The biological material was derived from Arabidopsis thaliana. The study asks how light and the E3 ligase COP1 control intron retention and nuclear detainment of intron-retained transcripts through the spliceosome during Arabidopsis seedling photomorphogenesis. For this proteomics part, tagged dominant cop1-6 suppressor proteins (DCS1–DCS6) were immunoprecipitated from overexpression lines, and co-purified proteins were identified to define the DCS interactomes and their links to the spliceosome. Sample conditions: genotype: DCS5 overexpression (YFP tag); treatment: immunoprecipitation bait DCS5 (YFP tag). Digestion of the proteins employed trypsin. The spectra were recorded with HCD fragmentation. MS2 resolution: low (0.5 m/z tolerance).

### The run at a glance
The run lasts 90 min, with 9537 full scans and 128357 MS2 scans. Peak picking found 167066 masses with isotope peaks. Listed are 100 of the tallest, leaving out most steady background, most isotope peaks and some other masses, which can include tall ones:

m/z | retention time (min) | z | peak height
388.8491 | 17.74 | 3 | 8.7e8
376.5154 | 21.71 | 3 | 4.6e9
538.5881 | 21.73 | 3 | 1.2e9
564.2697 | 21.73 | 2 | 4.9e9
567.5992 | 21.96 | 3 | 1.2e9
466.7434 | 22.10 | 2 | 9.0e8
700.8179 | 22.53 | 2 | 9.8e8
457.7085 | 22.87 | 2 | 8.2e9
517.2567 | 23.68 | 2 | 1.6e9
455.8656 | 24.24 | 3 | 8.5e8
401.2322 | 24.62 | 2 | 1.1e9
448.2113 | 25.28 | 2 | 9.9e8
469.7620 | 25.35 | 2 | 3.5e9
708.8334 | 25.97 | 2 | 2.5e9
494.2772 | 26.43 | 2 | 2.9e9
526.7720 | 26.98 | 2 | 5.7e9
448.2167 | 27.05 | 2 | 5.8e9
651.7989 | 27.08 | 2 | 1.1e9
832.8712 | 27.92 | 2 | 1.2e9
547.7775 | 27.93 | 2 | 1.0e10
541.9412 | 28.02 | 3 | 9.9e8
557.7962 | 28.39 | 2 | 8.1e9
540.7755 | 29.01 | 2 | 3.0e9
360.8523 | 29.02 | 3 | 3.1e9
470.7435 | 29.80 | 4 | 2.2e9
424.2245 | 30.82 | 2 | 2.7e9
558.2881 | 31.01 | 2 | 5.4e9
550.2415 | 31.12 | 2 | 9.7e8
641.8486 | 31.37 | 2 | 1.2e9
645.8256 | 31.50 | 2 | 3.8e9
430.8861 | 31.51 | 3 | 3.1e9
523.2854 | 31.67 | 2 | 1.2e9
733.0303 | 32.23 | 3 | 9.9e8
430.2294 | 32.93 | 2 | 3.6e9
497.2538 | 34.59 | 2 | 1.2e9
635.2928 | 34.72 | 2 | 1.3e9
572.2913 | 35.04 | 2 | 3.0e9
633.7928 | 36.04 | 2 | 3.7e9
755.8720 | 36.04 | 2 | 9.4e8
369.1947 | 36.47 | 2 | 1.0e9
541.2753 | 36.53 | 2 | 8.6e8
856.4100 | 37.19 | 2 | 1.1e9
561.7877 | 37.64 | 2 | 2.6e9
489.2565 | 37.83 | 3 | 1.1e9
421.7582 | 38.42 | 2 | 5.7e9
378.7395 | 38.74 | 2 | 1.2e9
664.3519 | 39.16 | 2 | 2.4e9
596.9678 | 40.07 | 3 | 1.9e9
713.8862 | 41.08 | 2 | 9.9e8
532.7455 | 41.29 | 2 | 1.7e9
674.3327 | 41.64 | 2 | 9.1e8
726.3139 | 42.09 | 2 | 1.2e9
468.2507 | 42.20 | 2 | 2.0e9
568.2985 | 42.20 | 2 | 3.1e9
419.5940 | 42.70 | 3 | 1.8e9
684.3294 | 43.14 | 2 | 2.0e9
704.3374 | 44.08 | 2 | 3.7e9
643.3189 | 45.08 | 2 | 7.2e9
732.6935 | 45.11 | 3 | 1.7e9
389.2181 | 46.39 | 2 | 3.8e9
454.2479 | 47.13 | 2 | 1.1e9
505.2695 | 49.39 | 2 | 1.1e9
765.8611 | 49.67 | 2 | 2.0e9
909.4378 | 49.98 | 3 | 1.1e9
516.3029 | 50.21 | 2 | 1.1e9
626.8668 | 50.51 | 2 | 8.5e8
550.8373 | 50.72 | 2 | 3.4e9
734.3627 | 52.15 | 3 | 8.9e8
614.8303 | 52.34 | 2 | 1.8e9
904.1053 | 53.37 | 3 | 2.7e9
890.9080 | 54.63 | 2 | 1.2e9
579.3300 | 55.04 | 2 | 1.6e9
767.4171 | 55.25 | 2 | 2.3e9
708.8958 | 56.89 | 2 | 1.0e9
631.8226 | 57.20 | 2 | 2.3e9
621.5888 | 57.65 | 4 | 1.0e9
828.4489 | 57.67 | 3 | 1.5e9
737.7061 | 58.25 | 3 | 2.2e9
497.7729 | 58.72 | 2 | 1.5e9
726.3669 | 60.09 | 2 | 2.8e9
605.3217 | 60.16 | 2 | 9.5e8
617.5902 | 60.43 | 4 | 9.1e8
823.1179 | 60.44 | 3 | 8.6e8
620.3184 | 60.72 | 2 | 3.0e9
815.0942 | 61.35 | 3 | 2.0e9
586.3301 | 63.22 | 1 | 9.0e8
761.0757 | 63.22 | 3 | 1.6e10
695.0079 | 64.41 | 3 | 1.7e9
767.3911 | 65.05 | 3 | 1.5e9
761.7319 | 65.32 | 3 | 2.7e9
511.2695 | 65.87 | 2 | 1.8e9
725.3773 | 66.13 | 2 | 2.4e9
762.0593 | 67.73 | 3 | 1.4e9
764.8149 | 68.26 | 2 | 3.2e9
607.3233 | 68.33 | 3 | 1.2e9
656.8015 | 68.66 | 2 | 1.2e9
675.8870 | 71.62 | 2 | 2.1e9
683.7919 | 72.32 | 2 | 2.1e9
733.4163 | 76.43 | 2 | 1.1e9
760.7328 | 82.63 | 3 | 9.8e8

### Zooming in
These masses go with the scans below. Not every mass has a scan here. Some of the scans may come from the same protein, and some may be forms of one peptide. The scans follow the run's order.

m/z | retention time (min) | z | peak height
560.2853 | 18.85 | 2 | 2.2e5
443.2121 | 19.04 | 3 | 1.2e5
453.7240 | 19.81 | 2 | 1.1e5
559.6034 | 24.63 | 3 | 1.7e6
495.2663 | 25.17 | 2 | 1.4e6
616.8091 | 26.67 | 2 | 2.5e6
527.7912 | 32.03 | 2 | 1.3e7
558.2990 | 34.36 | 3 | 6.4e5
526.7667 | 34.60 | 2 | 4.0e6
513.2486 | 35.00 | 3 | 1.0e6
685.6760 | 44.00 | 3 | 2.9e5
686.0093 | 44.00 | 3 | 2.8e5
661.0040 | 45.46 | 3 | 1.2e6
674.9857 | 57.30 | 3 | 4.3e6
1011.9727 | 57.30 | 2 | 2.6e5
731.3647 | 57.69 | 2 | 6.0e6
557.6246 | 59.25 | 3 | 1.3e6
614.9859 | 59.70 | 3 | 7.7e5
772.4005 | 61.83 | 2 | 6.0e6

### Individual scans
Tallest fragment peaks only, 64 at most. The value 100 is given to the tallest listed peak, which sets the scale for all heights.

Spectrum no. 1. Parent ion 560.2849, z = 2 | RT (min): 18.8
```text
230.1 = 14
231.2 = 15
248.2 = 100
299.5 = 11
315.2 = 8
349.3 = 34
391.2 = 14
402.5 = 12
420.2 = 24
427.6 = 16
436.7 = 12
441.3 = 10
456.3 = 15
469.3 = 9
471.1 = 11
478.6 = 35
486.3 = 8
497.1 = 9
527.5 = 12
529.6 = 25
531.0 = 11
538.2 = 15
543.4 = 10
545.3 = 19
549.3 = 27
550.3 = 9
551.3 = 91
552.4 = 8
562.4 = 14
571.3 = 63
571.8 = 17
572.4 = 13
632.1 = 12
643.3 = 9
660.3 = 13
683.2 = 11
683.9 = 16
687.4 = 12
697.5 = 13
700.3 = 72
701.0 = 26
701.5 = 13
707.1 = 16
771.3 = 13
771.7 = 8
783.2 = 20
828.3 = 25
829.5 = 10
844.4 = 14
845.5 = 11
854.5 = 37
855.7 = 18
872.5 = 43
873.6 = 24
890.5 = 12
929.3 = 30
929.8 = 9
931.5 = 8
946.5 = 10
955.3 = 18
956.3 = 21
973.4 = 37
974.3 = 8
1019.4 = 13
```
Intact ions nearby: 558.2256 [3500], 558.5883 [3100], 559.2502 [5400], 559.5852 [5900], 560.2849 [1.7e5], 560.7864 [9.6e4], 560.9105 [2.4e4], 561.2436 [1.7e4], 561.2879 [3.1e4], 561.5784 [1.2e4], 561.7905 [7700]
Peptide call: GREIDEATTK 99%
From: Early endosome antigen (PICC, F4ISU2)
Ion assignments: 230.1 is y(2)-H2O; 231.2 is y(2)-NH3; 248.2 is y(2); 315.2 is a(3); 349.3 is y(3); 420.2 is y(4); 456.3 is b(4); 549.3 is y(5); 550.3 is y(5) iso1; 551.3 is prec-H2O 2+; 571.3 is b(5); 683.2 is b(6)-NH3; 700.3 is b(6); 771.3 is b(7); 854.5 is b(8)-H2O; 872.5 is b(8); 873.6 is b(8) iso1; 973.4 is b(9); 974.3 is b(9) iso1

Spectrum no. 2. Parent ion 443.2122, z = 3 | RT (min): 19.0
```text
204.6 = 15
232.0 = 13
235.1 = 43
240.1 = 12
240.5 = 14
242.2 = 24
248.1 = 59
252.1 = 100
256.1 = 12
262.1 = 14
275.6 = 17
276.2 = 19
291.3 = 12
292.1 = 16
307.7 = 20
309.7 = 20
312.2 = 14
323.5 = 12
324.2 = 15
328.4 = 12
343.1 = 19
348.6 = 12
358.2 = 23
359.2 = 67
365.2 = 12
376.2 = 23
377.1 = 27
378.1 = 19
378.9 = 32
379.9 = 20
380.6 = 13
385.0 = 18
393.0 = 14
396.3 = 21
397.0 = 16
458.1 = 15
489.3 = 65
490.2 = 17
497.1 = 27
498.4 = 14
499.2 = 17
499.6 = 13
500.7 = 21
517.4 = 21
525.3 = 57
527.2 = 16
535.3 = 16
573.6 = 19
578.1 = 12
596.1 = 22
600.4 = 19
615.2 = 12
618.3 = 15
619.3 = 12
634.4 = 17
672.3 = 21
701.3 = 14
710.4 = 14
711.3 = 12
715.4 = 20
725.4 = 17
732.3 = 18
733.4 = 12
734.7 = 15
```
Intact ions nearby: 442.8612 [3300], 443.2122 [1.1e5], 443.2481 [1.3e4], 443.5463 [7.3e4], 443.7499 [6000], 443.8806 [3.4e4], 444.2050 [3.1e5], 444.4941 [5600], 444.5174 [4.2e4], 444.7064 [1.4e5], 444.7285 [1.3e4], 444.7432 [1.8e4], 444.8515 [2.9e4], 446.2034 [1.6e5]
Peptide call: NHGSEANELQTK 99%
From: Early endosome antigen (PICC, F4ISU2)
Ion assignments: 235.1 is b(2)-NH3; 248.1 is y(2); 252.1 is b(2); 292.1 is b(3)-NH3; 376.2 is y(3); 489.3 is y(4); 490.2 is y(4) iso1; 525.3 is b(5); 618.3 is y(5); 732.3 is y(6)

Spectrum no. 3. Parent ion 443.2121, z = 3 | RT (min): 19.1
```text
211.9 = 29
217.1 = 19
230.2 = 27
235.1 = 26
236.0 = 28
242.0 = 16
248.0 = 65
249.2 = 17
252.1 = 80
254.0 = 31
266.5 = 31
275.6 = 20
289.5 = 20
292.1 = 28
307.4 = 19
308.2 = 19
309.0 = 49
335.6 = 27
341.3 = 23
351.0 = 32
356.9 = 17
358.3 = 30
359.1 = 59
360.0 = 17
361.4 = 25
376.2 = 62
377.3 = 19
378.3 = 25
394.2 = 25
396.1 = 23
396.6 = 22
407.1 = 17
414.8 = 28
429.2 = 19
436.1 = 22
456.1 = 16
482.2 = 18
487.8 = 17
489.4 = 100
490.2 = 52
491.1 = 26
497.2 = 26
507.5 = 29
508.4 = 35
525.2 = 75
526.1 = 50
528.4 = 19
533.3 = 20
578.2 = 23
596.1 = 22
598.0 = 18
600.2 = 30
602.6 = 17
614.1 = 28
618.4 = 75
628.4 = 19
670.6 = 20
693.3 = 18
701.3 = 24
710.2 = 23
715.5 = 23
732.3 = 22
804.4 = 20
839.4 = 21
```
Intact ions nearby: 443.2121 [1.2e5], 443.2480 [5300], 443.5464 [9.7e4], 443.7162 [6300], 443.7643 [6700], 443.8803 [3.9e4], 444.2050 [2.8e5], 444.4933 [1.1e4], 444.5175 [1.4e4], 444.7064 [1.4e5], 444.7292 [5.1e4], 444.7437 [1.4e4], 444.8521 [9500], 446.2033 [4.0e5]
Same precursor as scan 2 and at about the same time. Shared peaks include scan 2's b(2), b(5), y(2), y(3), y(4) and y(5).
Peptide call: NHGSEANELQTK 99%
From: Early endosome antigen (PICC, F4ISU2)
Ion assignments: 230.2 is y(2)-H2O; 235.1 is b(2)-NH3; 248.0 is y(2); 252.1 is b(2); 292.1 is b(3)-NH3; 309.0 is b(3); 376.2 is y(3); 377.3 is y(3) iso1; 489.4 is y(4); 497.2 is a(5); 525.2 is b(5); 618.4 is y(5); 839.4 is b(8)

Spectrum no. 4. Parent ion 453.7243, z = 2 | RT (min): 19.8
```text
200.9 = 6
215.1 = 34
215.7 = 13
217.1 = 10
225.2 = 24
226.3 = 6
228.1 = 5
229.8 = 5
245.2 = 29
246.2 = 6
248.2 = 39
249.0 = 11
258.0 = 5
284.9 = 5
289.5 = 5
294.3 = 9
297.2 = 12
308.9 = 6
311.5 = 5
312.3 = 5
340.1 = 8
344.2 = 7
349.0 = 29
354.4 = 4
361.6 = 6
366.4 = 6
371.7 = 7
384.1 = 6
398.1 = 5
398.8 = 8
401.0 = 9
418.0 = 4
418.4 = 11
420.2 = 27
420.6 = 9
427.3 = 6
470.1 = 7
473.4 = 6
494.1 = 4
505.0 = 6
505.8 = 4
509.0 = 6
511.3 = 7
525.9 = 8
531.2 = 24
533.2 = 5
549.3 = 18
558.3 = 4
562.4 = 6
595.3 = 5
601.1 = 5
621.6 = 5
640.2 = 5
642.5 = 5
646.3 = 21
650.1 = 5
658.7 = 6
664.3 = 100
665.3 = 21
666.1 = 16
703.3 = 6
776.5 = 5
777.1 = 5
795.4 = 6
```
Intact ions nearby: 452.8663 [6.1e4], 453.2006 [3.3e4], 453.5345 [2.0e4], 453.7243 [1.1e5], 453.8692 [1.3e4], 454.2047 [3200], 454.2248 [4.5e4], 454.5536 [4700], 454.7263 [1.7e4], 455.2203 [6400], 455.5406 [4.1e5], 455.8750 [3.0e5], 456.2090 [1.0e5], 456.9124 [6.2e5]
Compared with scan 1, the neutral mass is about 213.12 Da lighter. Shared peaks include that scan's y(2), y(3), y(4) and y(5). Moved by the same mass: that scan's b(7) to 558.3 (b(5) here).
Peptide call: EIDEATTK 99%
From: Early endosome antigen (PICC, F4ISU2)
Ion assignments: 215.1 is a(2); 225.2 is b(2)-H2O; 248.2 is y(2); 340.1 is b(3)-H2O; 349.0 is y(3); 420.2 is y(4); 531.2 is y(5)-H2O; 549.3 is y(5); 558.3 is b(5); 646.3 is y(6)-H2O; 664.3 is y(6); 665.3 is y(6) iso1

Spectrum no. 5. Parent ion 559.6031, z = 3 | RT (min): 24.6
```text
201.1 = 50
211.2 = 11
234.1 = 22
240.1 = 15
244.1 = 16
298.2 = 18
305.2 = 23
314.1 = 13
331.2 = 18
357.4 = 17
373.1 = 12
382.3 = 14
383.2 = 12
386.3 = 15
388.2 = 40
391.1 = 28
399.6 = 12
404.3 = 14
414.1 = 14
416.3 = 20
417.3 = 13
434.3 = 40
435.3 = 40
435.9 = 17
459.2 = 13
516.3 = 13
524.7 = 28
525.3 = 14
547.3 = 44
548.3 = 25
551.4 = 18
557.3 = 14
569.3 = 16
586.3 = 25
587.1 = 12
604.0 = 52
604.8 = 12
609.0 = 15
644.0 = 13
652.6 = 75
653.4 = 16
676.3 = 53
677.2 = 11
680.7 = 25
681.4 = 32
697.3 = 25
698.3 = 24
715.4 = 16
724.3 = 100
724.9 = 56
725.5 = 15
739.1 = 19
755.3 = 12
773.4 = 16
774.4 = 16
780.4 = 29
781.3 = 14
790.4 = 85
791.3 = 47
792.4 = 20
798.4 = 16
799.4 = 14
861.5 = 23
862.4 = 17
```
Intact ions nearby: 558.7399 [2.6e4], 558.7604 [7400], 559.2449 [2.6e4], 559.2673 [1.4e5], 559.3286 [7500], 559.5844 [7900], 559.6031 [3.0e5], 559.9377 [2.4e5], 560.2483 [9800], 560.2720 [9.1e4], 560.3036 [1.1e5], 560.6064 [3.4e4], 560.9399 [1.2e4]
Peptide call: EAEKEQTANELEASK 99%
From: Early endosome antigen (PICC, F4ISU2)
Ion assignments: 201.1 is b(2); 234.1 is y(2); 305.2 is y(3); 434.3 is y(4); 547.3 is y(5); 569.3 is b(5)-H2O; 676.3 is y(6); 677.2 is y(6) iso1; 697.3 is b(6)-H2O; 715.4 is b(6); 739.1 is y(13) 2+; 790.4 is y(7); 791.3 is y(7) iso1; 798.4 is b(7)-H2O; 861.5 is y(8)

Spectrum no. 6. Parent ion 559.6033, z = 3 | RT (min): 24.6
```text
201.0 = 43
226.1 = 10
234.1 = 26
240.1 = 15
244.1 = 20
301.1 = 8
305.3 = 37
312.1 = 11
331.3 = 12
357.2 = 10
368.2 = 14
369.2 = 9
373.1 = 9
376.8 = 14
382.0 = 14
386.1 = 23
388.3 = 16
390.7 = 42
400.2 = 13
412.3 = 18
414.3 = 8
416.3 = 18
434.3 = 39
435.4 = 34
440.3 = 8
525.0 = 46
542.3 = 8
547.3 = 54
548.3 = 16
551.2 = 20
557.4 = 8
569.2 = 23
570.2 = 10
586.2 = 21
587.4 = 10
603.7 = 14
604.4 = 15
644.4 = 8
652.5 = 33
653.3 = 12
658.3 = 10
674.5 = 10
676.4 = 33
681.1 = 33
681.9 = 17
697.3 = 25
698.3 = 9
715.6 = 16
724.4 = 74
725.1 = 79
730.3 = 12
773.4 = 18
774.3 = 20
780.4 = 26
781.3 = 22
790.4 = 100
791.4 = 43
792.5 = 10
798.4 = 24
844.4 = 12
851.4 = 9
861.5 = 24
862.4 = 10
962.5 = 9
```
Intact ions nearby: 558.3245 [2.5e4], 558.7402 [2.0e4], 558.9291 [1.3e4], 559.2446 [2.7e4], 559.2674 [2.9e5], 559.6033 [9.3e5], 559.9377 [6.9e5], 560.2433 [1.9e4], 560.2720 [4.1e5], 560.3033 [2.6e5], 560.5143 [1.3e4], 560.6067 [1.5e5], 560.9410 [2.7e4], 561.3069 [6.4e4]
The same precursor as scan 5 and at about the same time. The peaks in common include that scan's b(2), y(2), y(3), y(4), y(5), y(6), y(7) and y(8).
Peptide call: EAEKEQTANELEASK 99%
From: Early endosome antigen (PICC, F4ISU2)
Ion assignments: 201.0 is b(2); 234.1 is y(2); 305.3 is y(3); 312.1 is b(3)-H2O; 434.3 is y(4); 547.3 is y(5); 548.3 is y(5) iso1; 569.2 is b(5)-H2O; 674.5 is y(12) 2+; 676.4 is y(6); 697.3 is b(6)-H2O; 773.4 is y(7)-NH3; 790.4 is y(7); 791.4 is y(7) iso1; 798.4 is b(7)-H2O; 844.4 is y(8)-NH3; 861.5 is y(8); 862.4 is y(8) iso1; 962.5 is y(9)

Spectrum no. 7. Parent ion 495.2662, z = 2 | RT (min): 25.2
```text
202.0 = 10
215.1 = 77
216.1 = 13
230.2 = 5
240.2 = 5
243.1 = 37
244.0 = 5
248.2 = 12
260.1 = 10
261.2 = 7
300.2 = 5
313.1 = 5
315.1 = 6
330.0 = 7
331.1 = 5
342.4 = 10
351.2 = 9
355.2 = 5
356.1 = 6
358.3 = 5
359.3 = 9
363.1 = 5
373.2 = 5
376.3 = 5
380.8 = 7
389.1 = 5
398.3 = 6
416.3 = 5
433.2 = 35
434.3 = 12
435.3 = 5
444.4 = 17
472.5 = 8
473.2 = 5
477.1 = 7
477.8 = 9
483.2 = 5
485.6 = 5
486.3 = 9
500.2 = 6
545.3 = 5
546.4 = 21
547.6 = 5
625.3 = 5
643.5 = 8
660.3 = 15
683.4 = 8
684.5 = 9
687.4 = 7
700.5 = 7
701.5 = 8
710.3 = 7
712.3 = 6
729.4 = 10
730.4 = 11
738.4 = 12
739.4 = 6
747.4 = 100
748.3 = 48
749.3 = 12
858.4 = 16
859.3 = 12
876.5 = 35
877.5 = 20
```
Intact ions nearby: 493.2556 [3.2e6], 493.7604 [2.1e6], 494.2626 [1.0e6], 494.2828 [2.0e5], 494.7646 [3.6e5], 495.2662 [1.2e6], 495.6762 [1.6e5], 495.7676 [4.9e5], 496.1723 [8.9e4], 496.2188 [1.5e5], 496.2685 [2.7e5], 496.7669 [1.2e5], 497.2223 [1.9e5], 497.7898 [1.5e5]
Peptide call: LESNLGQTK 99%
From: Cytochrome P450 72A11 (CYP72A11, Q9LUC9) (or a close relative)
Ion assignments: 215.1 is a(2); 230.2 is y(2)-H2O; 243.1 is b(2); 248.2 is y(2); 358.3 is y(3)-H2O; 359.3 is y(3)-NH3; 376.3 is y(3); 433.2 is y(4); 434.3 is y(4) iso1; 486.3 is prec-H2O 2+; 546.4 is y(5); 660.3 is y(6); 729.4 is y(7)-H2O; 730.4 is y(7)-NH3; 747.4 is y(7); 748.3 is y(7) iso1; 876.5 is y(8); 877.5 is y(8) iso1

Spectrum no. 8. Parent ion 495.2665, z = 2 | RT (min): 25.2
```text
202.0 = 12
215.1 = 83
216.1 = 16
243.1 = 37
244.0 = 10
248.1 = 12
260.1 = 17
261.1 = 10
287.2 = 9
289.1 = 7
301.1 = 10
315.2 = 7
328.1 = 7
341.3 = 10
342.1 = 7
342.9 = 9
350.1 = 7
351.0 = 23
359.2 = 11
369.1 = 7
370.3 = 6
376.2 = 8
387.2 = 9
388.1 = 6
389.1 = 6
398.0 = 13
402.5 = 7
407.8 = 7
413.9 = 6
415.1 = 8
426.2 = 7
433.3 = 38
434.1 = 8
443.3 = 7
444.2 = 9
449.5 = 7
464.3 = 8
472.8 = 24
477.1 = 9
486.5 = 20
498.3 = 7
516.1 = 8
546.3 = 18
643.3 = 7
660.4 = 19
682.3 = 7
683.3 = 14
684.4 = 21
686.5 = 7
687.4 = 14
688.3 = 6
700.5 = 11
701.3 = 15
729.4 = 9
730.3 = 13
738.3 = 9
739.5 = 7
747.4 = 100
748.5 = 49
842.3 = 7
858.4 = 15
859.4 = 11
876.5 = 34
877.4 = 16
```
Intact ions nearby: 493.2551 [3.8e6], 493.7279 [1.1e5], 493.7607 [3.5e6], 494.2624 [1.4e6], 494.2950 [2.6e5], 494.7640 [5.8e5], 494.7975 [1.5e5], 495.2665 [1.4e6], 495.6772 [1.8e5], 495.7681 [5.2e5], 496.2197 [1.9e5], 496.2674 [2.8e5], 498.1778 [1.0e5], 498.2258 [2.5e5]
Same precursor as scan 7 and at about the same time. Shared peaks include scan 7's b(2), y(2), y(3), y(4), y(5), y(6), y(7) and y(8).
Peptide call: LESNLGQTK 99%
From: Cytochrome P450 72A11 (CYP72A11, Q9LUC9) (or a close relative)
Ion assignments: 215.1 is a(2); 243.1 is b(2); 248.1 is y(2); 359.2 is y(3)-NH3; 376.2 is y(3); 426.2 is b(4)-H2O; 433.3 is y(4); 434.1 is y(4) iso1; 444.2 is b(4); 486.5 is prec-H2O 2+; 546.3 is y(5); 643.3 is y(6)-NH3; 660.4 is y(6); 729.4 is y(7)-H2O; 747.4 is y(7); 748.5 is y(7) iso1; 858.4 is y(8)-H2O; 876.5 is y(8); 877.4 is y(8) iso1

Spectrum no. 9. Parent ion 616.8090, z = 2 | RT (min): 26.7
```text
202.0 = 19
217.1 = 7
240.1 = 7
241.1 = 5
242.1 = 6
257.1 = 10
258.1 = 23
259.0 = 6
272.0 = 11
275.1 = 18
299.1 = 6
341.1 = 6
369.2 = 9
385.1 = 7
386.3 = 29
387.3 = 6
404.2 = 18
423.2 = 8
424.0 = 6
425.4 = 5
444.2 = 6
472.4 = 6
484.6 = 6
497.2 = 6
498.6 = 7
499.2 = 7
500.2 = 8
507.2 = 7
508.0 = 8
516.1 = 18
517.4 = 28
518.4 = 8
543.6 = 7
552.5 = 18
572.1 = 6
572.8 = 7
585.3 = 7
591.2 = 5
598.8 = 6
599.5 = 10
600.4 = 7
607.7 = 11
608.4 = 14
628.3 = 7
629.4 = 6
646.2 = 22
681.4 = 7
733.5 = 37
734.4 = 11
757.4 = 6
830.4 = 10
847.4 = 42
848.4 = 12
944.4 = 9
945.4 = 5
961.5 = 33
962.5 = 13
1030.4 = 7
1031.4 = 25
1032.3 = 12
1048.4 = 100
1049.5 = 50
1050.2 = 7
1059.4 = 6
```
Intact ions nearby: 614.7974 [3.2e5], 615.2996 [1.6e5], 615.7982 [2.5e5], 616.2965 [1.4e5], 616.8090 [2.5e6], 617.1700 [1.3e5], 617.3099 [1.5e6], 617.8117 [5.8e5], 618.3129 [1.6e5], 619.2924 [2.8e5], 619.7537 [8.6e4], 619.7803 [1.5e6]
Peptide call: ALSNNSELEQK 99%
From: Early endosome antigen (PICC, F4ISU2)
Ion assignments: 257.1 is y(2)-H2O; 258.1 is y(2)-NH3; 272.0 is b(3); 275.1 is y(2); 369.2 is b(4)-NH3; 386.3 is b(4); 404.2 is y(3); 499.2 is y(4)-H2O; 517.4 is y(4); 518.4 is y(4) iso1; 607.7 is prec-H2O 2+; 628.3 is y(5)-H2O; 646.2 is y(5); 733.5 is y(6); 734.4 is y(6) iso1; 830.4 is y(7)-NH3; 847.4 is y(7); 848.4 is y(7) iso1; 944.4 is y(8)-NH3; 945.4 is y(8)-NH3 iso1; 961.5 is y(8); 962.5 is y(8) iso1; 1030.4 is y(9)-H2O; 1048.4 is y(9); 1049.5 is y(9) iso1

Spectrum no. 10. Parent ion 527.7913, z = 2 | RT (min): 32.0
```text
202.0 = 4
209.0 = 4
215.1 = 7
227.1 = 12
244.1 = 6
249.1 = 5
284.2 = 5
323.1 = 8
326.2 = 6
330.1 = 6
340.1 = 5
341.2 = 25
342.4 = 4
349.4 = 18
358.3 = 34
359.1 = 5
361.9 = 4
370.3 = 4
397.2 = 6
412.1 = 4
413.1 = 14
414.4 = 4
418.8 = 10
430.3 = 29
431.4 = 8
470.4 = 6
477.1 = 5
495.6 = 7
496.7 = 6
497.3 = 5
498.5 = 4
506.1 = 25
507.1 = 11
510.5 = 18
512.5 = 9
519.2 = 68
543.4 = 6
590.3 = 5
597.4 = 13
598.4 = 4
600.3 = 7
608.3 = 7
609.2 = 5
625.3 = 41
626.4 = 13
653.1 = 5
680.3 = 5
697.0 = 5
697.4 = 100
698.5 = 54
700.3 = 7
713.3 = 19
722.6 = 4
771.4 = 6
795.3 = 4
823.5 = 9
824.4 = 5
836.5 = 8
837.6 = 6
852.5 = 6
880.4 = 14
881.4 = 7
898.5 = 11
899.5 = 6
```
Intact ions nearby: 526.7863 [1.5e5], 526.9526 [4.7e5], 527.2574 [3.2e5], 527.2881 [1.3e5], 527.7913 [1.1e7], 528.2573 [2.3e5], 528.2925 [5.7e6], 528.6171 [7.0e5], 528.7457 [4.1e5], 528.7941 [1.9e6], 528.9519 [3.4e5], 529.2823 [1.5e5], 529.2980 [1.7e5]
Peptide call: GGSRPGLPTGR 99%
From: Plastid-lipid-associated protein 6, chloroplastic (PAP6, Q9LW57)
Ion assignments: 202.0 is b(3); 215.1 is y(2)-NH3; 330.1 is a(4); 340.1 is b(4)-H2O; 341.2 is b(4)-NH3; 349.4 is y(7) 2+; 358.3 is b(4); 359.1 is b(4) iso1; 413.1 is y(4)-NH3; 430.3 is y(4); 431.4 is y(4) iso1; 519.2 is prec-H2O 2+; 543.4 is y(5); 597.4 is a(7); 600.3 is y(6); 608.3 is b(7)-NH3; 625.3 is b(7); 626.4 is b(7) iso1; 697.4 is y(7); 698.5 is y(7) iso1; 823.5 is b(9); 824.4 is b(9) iso1; 836.5 is y(8)-NH3; 852.5 is a(10); 880.4 is b(10); 881.4 is b(10) iso1

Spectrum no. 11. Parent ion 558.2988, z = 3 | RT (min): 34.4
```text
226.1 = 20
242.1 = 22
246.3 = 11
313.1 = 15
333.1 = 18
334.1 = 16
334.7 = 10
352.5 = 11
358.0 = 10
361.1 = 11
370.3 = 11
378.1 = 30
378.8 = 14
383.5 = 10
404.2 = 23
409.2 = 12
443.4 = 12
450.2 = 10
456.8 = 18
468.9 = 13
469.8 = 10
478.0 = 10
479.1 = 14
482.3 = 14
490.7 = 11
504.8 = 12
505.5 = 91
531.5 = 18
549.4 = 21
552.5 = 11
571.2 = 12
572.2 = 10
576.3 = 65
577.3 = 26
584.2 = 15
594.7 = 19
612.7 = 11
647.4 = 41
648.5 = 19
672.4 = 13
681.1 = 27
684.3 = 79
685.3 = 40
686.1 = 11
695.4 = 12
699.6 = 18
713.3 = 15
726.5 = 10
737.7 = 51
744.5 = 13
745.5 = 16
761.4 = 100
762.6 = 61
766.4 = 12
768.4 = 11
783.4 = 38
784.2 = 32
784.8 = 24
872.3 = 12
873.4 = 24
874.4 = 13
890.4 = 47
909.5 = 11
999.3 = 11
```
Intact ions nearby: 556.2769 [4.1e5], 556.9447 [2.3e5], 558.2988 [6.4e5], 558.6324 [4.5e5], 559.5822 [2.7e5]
Peptide call: AQLKENVENAATASVK 99%
From: Early endosome antigen (PICC, F4ISU2)
Ion assignments: 246.3 is y(2); 313.1 is b(3); 333.1 is y(3); 404.2 is y(4); 456.8 is b(8) 2+; 549.4 is b(10) 2+; 576.3 is y(6); 577.3 is y(6) iso1; 647.4 is y(7); 648.5 is y(7) iso1; 681.1 is y(13) 2+; 684.3 is b(6); 685.3 is b(6) iso1; 737.7 is y(14) 2+; 761.4 is y(8); 762.6 is y(8) iso1; 766.4 is b(7)-NH3; 783.4 is b(7); 873.4 is y(9)-NH3; 874.4 is y(9)-NH3 iso1; 890.4 is y(9)

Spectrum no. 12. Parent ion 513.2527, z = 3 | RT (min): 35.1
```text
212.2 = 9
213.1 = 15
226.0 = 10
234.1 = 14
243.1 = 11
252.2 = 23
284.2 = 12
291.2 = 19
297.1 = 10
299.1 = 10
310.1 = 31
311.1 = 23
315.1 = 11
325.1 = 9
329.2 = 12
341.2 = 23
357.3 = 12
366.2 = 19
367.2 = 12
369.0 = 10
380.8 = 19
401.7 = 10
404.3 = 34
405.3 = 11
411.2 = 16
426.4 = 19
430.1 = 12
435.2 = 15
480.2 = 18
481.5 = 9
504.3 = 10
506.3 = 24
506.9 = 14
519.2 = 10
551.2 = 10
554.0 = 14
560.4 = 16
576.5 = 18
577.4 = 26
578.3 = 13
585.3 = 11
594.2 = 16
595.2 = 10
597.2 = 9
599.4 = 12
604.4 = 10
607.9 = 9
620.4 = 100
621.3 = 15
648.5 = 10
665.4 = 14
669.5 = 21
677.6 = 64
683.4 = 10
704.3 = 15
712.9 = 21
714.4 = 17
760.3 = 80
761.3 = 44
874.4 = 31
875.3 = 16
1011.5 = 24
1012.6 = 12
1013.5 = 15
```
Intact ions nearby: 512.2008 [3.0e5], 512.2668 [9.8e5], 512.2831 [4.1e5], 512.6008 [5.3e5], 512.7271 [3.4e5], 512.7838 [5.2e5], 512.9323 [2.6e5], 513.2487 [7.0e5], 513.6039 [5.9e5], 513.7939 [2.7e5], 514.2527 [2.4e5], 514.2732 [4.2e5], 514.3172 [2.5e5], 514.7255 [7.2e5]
Peptide call: LANPMHNPSGDLGSK 99%
From: Uncharacterized protein (At2g21195, A0A1P8AZE1)
Ion assignments: 234.1 is y(2); 291.2 is y(3); 299.1 is b(3); 380.8 is y(8) 2+ or b(7)-H2O 2+; 404.3 is y(4); 405.3 is y(4) iso1; 506.3 is y(10) 2+; 519.2 is y(5); 620.4 is y(12) 2+; 677.6 is y(13) 2+; 712.9 is y(14) 2+; 760.3 is y(8); 761.3 is y(8) iso1; 874.4 is y(9); 1011.5 is y(10); 1012.6 is y(10) iso1

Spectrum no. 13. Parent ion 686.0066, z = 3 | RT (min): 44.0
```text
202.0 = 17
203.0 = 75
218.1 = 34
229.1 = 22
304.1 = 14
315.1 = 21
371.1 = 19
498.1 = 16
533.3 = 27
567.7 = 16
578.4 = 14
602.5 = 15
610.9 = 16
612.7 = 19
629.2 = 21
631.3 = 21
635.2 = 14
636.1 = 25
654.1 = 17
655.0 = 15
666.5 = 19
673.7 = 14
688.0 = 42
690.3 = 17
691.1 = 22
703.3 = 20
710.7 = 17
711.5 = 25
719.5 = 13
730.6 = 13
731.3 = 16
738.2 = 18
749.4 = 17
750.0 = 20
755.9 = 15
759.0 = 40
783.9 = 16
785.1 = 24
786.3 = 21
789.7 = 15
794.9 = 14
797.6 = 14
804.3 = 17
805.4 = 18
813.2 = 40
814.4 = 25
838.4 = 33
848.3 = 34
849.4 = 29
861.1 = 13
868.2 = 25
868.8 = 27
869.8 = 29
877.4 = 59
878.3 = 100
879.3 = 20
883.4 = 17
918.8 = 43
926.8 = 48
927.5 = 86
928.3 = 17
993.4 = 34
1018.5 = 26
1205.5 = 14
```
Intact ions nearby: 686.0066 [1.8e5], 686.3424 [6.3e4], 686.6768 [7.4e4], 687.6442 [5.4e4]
Peptide call: AMVENLQNHGIVTSDEVAK selected as M+1 55%; AMVEN[Deamidated]LQNHGIVTSDEVAK 25%; AMVENLQN[Deamidated]HGIVTSDEVAK 5%
From: Protein-L-isoaspartate O-methyltransferase 1 (PIMT1, Q42539)
Ion assignments (first sequence): 203.0 is b(2); 218.1 is y(2); 578.4 is y(11) 2+; 631.3 is y(6)-NH3; 635.2 is y(12) 2+; 654.1 is b(12) 2+; 731.3 is y(7)-H2O; 749.4 is y(7); 755.9 is y(14) 2+; 805.4 is b(15) 2+; 813.2 is y(15) 2+; 848.3 is y(8); 869.8 is b(16) 2+; 877.4 is y(16) 2+; 883.4 is b(8)-NH3; 927.5 is y(17) 2+; 1018.5 is y(10)

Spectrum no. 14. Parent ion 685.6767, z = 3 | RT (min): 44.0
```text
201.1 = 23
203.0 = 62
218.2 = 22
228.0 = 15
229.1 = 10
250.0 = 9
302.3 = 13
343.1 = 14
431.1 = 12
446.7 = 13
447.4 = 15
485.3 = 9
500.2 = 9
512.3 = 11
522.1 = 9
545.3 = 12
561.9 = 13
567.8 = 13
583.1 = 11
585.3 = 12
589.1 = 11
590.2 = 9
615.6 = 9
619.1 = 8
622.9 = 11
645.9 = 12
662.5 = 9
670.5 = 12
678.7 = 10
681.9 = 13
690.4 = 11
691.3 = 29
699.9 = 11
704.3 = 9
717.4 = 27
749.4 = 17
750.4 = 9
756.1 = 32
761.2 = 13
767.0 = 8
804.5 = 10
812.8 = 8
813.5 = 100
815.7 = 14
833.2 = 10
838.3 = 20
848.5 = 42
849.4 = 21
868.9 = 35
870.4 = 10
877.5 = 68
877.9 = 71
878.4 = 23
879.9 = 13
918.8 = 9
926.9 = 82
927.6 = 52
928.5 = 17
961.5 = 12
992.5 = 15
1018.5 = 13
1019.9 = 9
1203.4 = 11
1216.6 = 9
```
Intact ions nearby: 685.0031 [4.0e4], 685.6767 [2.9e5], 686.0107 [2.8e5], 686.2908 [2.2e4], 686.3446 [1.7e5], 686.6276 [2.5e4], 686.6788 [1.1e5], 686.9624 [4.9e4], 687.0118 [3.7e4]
Peptide call: AMVENLQNHGIVTSDEVAK 99%
From: Protein-L-isoaspartate O-methyltransferase 1 (PIMT1, Q42539)
Ion assignments: 201.1 is y(2)-NH3; 203.0 is b(2); 218.2 is y(2); 302.3 is b(3); 431.1 is b(4); 545.3 is b(5); 704.3 is b(13) 2+; 749.4 is y(7); 750.4 is y(7) iso1; 756.1 is y(14) 2+; 812.8 is y(15) 2+; 848.5 is y(8); 849.4 is y(8) iso1; 877.9 is y(16) 2+; 926.9 is y(17) 2+; 961.5 is y(9); 992.5 is y(18) 2+; 1018.5 is y(10)

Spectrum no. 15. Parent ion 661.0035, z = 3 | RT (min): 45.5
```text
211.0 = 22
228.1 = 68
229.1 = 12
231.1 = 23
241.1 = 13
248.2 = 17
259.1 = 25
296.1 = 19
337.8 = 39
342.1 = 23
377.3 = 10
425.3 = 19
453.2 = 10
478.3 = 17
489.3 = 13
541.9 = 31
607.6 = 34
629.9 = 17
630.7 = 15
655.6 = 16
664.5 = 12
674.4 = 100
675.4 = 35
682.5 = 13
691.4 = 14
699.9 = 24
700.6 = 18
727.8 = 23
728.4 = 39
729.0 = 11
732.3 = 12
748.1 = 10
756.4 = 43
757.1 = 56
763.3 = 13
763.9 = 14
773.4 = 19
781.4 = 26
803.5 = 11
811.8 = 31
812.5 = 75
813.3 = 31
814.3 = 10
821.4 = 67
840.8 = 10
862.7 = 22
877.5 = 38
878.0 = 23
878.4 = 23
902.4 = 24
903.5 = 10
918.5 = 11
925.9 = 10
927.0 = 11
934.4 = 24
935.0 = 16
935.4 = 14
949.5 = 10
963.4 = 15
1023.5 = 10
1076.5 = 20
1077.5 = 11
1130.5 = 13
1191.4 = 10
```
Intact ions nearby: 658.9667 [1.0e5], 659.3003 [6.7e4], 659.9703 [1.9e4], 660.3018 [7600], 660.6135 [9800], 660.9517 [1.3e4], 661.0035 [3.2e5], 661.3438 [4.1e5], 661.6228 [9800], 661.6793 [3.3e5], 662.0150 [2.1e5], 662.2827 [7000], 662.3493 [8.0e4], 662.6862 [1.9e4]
Relative to scan 2, this peptide measures about 653.37 Da heavier. Shared peaks include that scan's y(2), y(4) and y(6).
Peptide call: LNLELANHGSEANELQTK 99%
From: Early endosome antigen (PICC, F4ISU2)
Ion assignments: 228.1 is b(2); 231.1 is y(2)-NH3; 248.2 is y(2); 453.2 is b(4)-NH3 or b(8) 2+; 489.3 is y(4); 607.6 is y(11) 2+; 664.5 is y(12) 2+; 682.5 is b(13) 2+; 699.9 is y(13) 2+; 732.3 is y(6); 756.4 is y(14) 2+; 803.5 is y(7); 821.4 is y(15) 2+; 877.5 is y(16) 2+; 934.4 is y(17) 2+; 1076.5 is y(10); 1077.5 is y(10) iso1

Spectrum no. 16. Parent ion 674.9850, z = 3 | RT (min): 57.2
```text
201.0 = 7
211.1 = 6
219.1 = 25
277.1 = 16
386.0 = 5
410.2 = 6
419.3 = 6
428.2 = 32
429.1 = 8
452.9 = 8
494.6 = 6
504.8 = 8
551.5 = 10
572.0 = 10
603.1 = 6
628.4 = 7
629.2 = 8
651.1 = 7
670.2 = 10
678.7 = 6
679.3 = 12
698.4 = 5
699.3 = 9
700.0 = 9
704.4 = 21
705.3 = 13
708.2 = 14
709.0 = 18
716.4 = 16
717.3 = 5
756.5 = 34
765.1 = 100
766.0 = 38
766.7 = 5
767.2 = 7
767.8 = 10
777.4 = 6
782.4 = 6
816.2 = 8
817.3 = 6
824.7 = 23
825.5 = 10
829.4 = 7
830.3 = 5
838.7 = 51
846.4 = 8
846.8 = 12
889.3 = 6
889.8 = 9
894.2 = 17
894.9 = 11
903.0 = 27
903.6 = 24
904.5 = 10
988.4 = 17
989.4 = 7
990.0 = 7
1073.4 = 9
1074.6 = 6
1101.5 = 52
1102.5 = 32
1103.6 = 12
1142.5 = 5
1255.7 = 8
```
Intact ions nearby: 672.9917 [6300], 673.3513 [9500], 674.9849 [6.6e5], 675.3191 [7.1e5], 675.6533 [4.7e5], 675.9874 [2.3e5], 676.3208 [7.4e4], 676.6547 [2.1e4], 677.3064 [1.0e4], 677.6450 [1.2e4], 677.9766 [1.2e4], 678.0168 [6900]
Peptide call: LPDSFRPSSNPGTGDFEVT 99%
From: Plastid-lipid-associated protein 6, chloroplastic (PAP6, Q9LW57)
Ion assignments: 211.1 is b(2); 219.1 is y(2); 551.5 is b(10) 2+; 628.4 is b(12) 2+; 679.3 is b(13) 2+; 699.3 is b(6)-NH3 or b(14)-NH3 2+; 716.4 is b(6); 717.3 is b(6) iso1; 765.1 is b(15) 2+; 838.7 is b(16) 2+; 894.2 is b(17)-H2O 2+; 903.0 is b(17) 2+; 1101.5 is b(10); 1102.5 is b(10) iso1; 1255.7 is b(12)

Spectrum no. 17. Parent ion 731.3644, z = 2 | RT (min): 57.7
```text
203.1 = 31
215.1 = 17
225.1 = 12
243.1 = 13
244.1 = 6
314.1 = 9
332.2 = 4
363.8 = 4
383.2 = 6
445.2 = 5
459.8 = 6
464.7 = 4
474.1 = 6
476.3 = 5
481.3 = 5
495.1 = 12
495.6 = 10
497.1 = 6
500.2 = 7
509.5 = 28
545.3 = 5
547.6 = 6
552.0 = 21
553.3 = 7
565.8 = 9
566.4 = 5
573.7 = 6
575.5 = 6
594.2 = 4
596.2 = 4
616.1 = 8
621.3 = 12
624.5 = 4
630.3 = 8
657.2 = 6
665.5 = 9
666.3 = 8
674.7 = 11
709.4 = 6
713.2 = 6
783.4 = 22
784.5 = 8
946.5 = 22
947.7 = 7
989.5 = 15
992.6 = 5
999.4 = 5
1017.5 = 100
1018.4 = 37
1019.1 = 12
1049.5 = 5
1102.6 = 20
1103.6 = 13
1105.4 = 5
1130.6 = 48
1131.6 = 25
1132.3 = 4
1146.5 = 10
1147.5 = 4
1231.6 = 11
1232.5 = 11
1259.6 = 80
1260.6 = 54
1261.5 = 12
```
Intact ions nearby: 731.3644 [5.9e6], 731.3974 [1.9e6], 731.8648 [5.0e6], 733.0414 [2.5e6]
Peptide call: GPIERDDYALELA 99%
From: Ferredoxin C 2, chloroplastic (FDC2, Q9C7Y4)
Ion assignments: 203.1 is y(2); 314.1 is y(3)-H2O; 332.2 is y(3); 445.2 is y(4); 509.5 is b(9) 2+; 553.3 is b(5); 565.8 is b(10) 2+; 783.4 is b(7); 784.5 is b(7) iso1; 946.5 is b(8); 999.4 is b(9)-H2O; 1017.5 is b(9); 1018.4 is b(9) iso1; 1102.6 is a(10); 1130.6 is b(10); 1131.6 is b(10) iso1; 1231.6 is a(11); 1259.6 is b(11); 1260.6 is b(11) iso1

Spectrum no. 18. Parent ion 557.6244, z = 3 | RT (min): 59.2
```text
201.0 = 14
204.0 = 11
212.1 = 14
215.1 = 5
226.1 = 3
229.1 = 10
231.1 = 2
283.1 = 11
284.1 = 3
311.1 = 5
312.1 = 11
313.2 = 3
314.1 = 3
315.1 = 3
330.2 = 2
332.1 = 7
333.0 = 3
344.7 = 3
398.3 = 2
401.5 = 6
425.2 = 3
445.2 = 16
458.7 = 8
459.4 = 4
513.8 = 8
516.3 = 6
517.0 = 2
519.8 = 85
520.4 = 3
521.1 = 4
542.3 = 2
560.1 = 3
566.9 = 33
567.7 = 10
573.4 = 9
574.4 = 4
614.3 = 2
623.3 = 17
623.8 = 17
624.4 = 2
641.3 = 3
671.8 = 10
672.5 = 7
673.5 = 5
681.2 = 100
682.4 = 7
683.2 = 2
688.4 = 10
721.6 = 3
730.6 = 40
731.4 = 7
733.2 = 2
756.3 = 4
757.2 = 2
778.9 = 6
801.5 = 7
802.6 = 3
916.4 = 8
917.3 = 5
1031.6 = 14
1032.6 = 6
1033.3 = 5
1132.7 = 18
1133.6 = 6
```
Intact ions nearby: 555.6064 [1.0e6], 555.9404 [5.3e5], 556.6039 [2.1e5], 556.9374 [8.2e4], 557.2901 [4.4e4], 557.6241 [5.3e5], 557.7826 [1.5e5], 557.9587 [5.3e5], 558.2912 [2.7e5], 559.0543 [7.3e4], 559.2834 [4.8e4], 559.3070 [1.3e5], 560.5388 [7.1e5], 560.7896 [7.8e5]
Peptide call: GGPVDLTDDLDKLQGK 99%
From: Plastid-lipid-associated protein 6, chloroplastic (PAP6, Q9LW57)
Ion assignments: 204.0 is y(2); 212.1 is b(3); 283.1 is a(4); 311.1 is b(4); 315.1 is y(3)-NH3; 332.1 is y(3); 445.2 is y(4); 458.7 is y(8) 2+; 516.3 is y(9) 2+; 519.8 is y(14) 3+; 566.9 is y(10) 2+; 573.4 is y(5); 574.4 is y(5) iso1; 623.3 is y(11) 2+; 671.8 is y(12)-H2O 2+; 681.2 is y(12) 2+; 688.4 is y(6); 730.6 is y(13) 2+; 778.9 is y(14) 2+; 801.5 is y(7); 802.6 is y(7) iso1; 916.4 is y(8); 917.3 is y(8) iso1; 1031.6 is y(9); 1032.6 is y(9) iso1; 1132.7 is y(10); 1133.6 is y(10) iso1

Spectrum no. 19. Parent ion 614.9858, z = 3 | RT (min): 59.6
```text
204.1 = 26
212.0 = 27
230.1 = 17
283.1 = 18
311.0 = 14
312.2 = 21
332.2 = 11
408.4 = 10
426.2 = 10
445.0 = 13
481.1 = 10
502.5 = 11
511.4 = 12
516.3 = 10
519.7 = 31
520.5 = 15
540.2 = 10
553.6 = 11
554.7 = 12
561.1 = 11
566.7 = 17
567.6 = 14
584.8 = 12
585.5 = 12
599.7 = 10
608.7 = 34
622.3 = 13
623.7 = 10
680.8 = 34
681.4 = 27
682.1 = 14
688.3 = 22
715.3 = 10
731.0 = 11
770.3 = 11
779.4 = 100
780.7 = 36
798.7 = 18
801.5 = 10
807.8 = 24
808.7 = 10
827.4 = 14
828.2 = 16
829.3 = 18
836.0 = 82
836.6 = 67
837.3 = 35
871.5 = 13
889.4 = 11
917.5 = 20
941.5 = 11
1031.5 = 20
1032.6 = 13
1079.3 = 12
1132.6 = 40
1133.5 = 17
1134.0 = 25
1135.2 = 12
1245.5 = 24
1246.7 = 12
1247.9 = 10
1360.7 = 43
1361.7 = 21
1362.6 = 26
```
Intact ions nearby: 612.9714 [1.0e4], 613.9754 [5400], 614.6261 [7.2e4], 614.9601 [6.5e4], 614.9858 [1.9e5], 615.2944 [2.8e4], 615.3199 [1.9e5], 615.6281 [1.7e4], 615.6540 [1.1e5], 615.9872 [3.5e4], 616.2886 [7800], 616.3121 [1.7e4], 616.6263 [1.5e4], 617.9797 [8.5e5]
Relative to scan 18, this peptide measures about 172.08 Da heavier. Recurring here: that scan's y(7), y(9), y(9) 2+, y(10), y(10) 2+, y(11) 2+, y(12) 2+ and y(14) 3+.
Peptide call: TAGGPVDLTDDLDKLQGK 99%
From: Plastid-lipid-associated protein 6, chloroplastic (PAP6, Q9LW57)
Ion assignments: 204.1 is y(2); 212.0 is b(3)-H2O; 230.1 is b(3); 332.2 is y(3); 445.0 is y(4); 516.3 is y(9) 2+; 519.7 is y(14) 3+; 566.7 is y(10) 2+; 623.7 is y(11) 2+; 680.8 is y(12) 2+; 688.3 is y(6); 801.5 is y(7); 807.8 is y(15) 2+; 836.0 is y(16) 2+; 871.5 is y(17) 2+; 1031.5 is y(9); 1032.6 is y(9) iso1; 1132.6 is y(10); 1133.5 is y(10) iso1; 1245.5 is y(11); 1246.7 is y(11) iso1; 1360.7 is y(12); 1361.7 is y(12) iso1

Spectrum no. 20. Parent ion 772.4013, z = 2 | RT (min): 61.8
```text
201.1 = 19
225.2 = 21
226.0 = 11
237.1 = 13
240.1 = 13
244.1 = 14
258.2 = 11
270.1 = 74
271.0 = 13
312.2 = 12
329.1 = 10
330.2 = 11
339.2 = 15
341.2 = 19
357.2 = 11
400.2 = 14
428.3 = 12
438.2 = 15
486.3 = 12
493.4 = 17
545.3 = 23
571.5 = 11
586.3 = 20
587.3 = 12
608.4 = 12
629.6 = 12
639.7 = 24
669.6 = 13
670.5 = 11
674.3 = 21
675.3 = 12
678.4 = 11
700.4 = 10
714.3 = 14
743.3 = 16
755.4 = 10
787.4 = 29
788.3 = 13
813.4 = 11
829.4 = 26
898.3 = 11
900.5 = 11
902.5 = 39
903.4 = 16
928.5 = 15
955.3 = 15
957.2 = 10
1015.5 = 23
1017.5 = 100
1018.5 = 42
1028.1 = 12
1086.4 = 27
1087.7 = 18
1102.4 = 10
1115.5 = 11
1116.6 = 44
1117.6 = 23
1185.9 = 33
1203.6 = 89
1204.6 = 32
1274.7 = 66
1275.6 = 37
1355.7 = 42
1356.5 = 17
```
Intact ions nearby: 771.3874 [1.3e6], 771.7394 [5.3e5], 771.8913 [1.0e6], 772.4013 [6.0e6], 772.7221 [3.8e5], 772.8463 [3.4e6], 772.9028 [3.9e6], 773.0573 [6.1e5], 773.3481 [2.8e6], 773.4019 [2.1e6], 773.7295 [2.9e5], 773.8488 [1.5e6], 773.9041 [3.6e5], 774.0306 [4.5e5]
Peptide call: GLVASVDDLERAEVA 99%
From: Plastid-lipid-associated protein 6, chloroplastic (PAP6, Q9LW57)
Ion assignments: 270.1 is b(3); 341.2 is b(4); 400.2 is a(5); 428.3 is b(5); 545.3 is y(5); 674.3 is y(6); 675.3 is y(6) iso1; 678.4 is b(13) 2+ or y(13)-H2O 2+; 787.4 is y(7); 788.3 is y(7) iso1; 902.5 is y(8); 903.4 is y(8) iso1; 1017.5 is y(9); 1018.5 is y(9) iso1; 1116.6 is y(10); 1117.6 is y(10) iso1; 1203.6 is y(11); 1204.6 is y(11) iso1; 1274.7 is y(12); 1275.6 is y(12) iso1; 1355.7 is b(13); 1356.5 is b(13) iso1

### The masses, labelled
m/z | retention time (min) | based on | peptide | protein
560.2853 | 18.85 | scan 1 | GREIDEATTK | PICC
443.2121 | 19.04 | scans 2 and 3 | NHGSEANELQTK | PICC
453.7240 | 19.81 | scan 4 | EIDEATTK | PICC
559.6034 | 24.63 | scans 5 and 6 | EAEKEQTANELEASK | PICC
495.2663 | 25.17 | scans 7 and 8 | LESNLGQTK | CYP72A11 (or a close relative)
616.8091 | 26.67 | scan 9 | ALSNNSELEQK | PICC
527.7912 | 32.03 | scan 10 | GGSRPGLPTGR | PAP6
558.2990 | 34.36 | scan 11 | AQLKENVENAATASVK | PICC
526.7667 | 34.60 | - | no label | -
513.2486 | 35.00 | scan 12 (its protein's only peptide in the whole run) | LANPMHNPSGDLGSK | Uncharacterized protein (A0A1P8AZE1) (rests on one peptide)
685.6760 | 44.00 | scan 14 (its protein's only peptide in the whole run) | AMVENLQNHGIVTSDEVAK | PIMT1 (rests on one peptide)
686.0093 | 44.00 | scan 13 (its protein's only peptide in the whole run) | AMVENLQNHGIVTSDEVAK selected as M+1 (modification uncertain) | PIMT1 (rests on one peptide)
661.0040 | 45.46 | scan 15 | LNLELANHGSEANELQTK | PICC
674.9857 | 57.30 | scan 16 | LPDSFRPSSNPGTGDFEVT | PAP6
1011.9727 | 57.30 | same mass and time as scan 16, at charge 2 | LPDSFRPSSNPGTGDFEVT | PAP6
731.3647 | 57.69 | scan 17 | GPIERDDYALELA | FDC2
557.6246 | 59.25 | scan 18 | GGPVDLTDDLDKLQGK | PAP6
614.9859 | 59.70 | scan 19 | TAGGPVDLTDDLDKLQGK | PAP6
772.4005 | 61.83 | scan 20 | GLVASVDDLERAEVA | PAP6

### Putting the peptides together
- Scans 1, 2, 3, 4, 5, 6, 9, 11 and 15: 7 peptides of Early endosome antigen (PICC, F4ISU2). These scans cover residues 443-453, 780-789, 1014-1031, 1036-1050 and 1146-1161 of its 1333 residues.
- Scans 10, 16, 18, 19 and 20: 5 peptides of Plastid-lipid-associated protein 6, chloroplastic (PAP6, Q9LW57). These scans cover residues 101-115, 121-138, 153-163 and 244-262 of its 284 residues.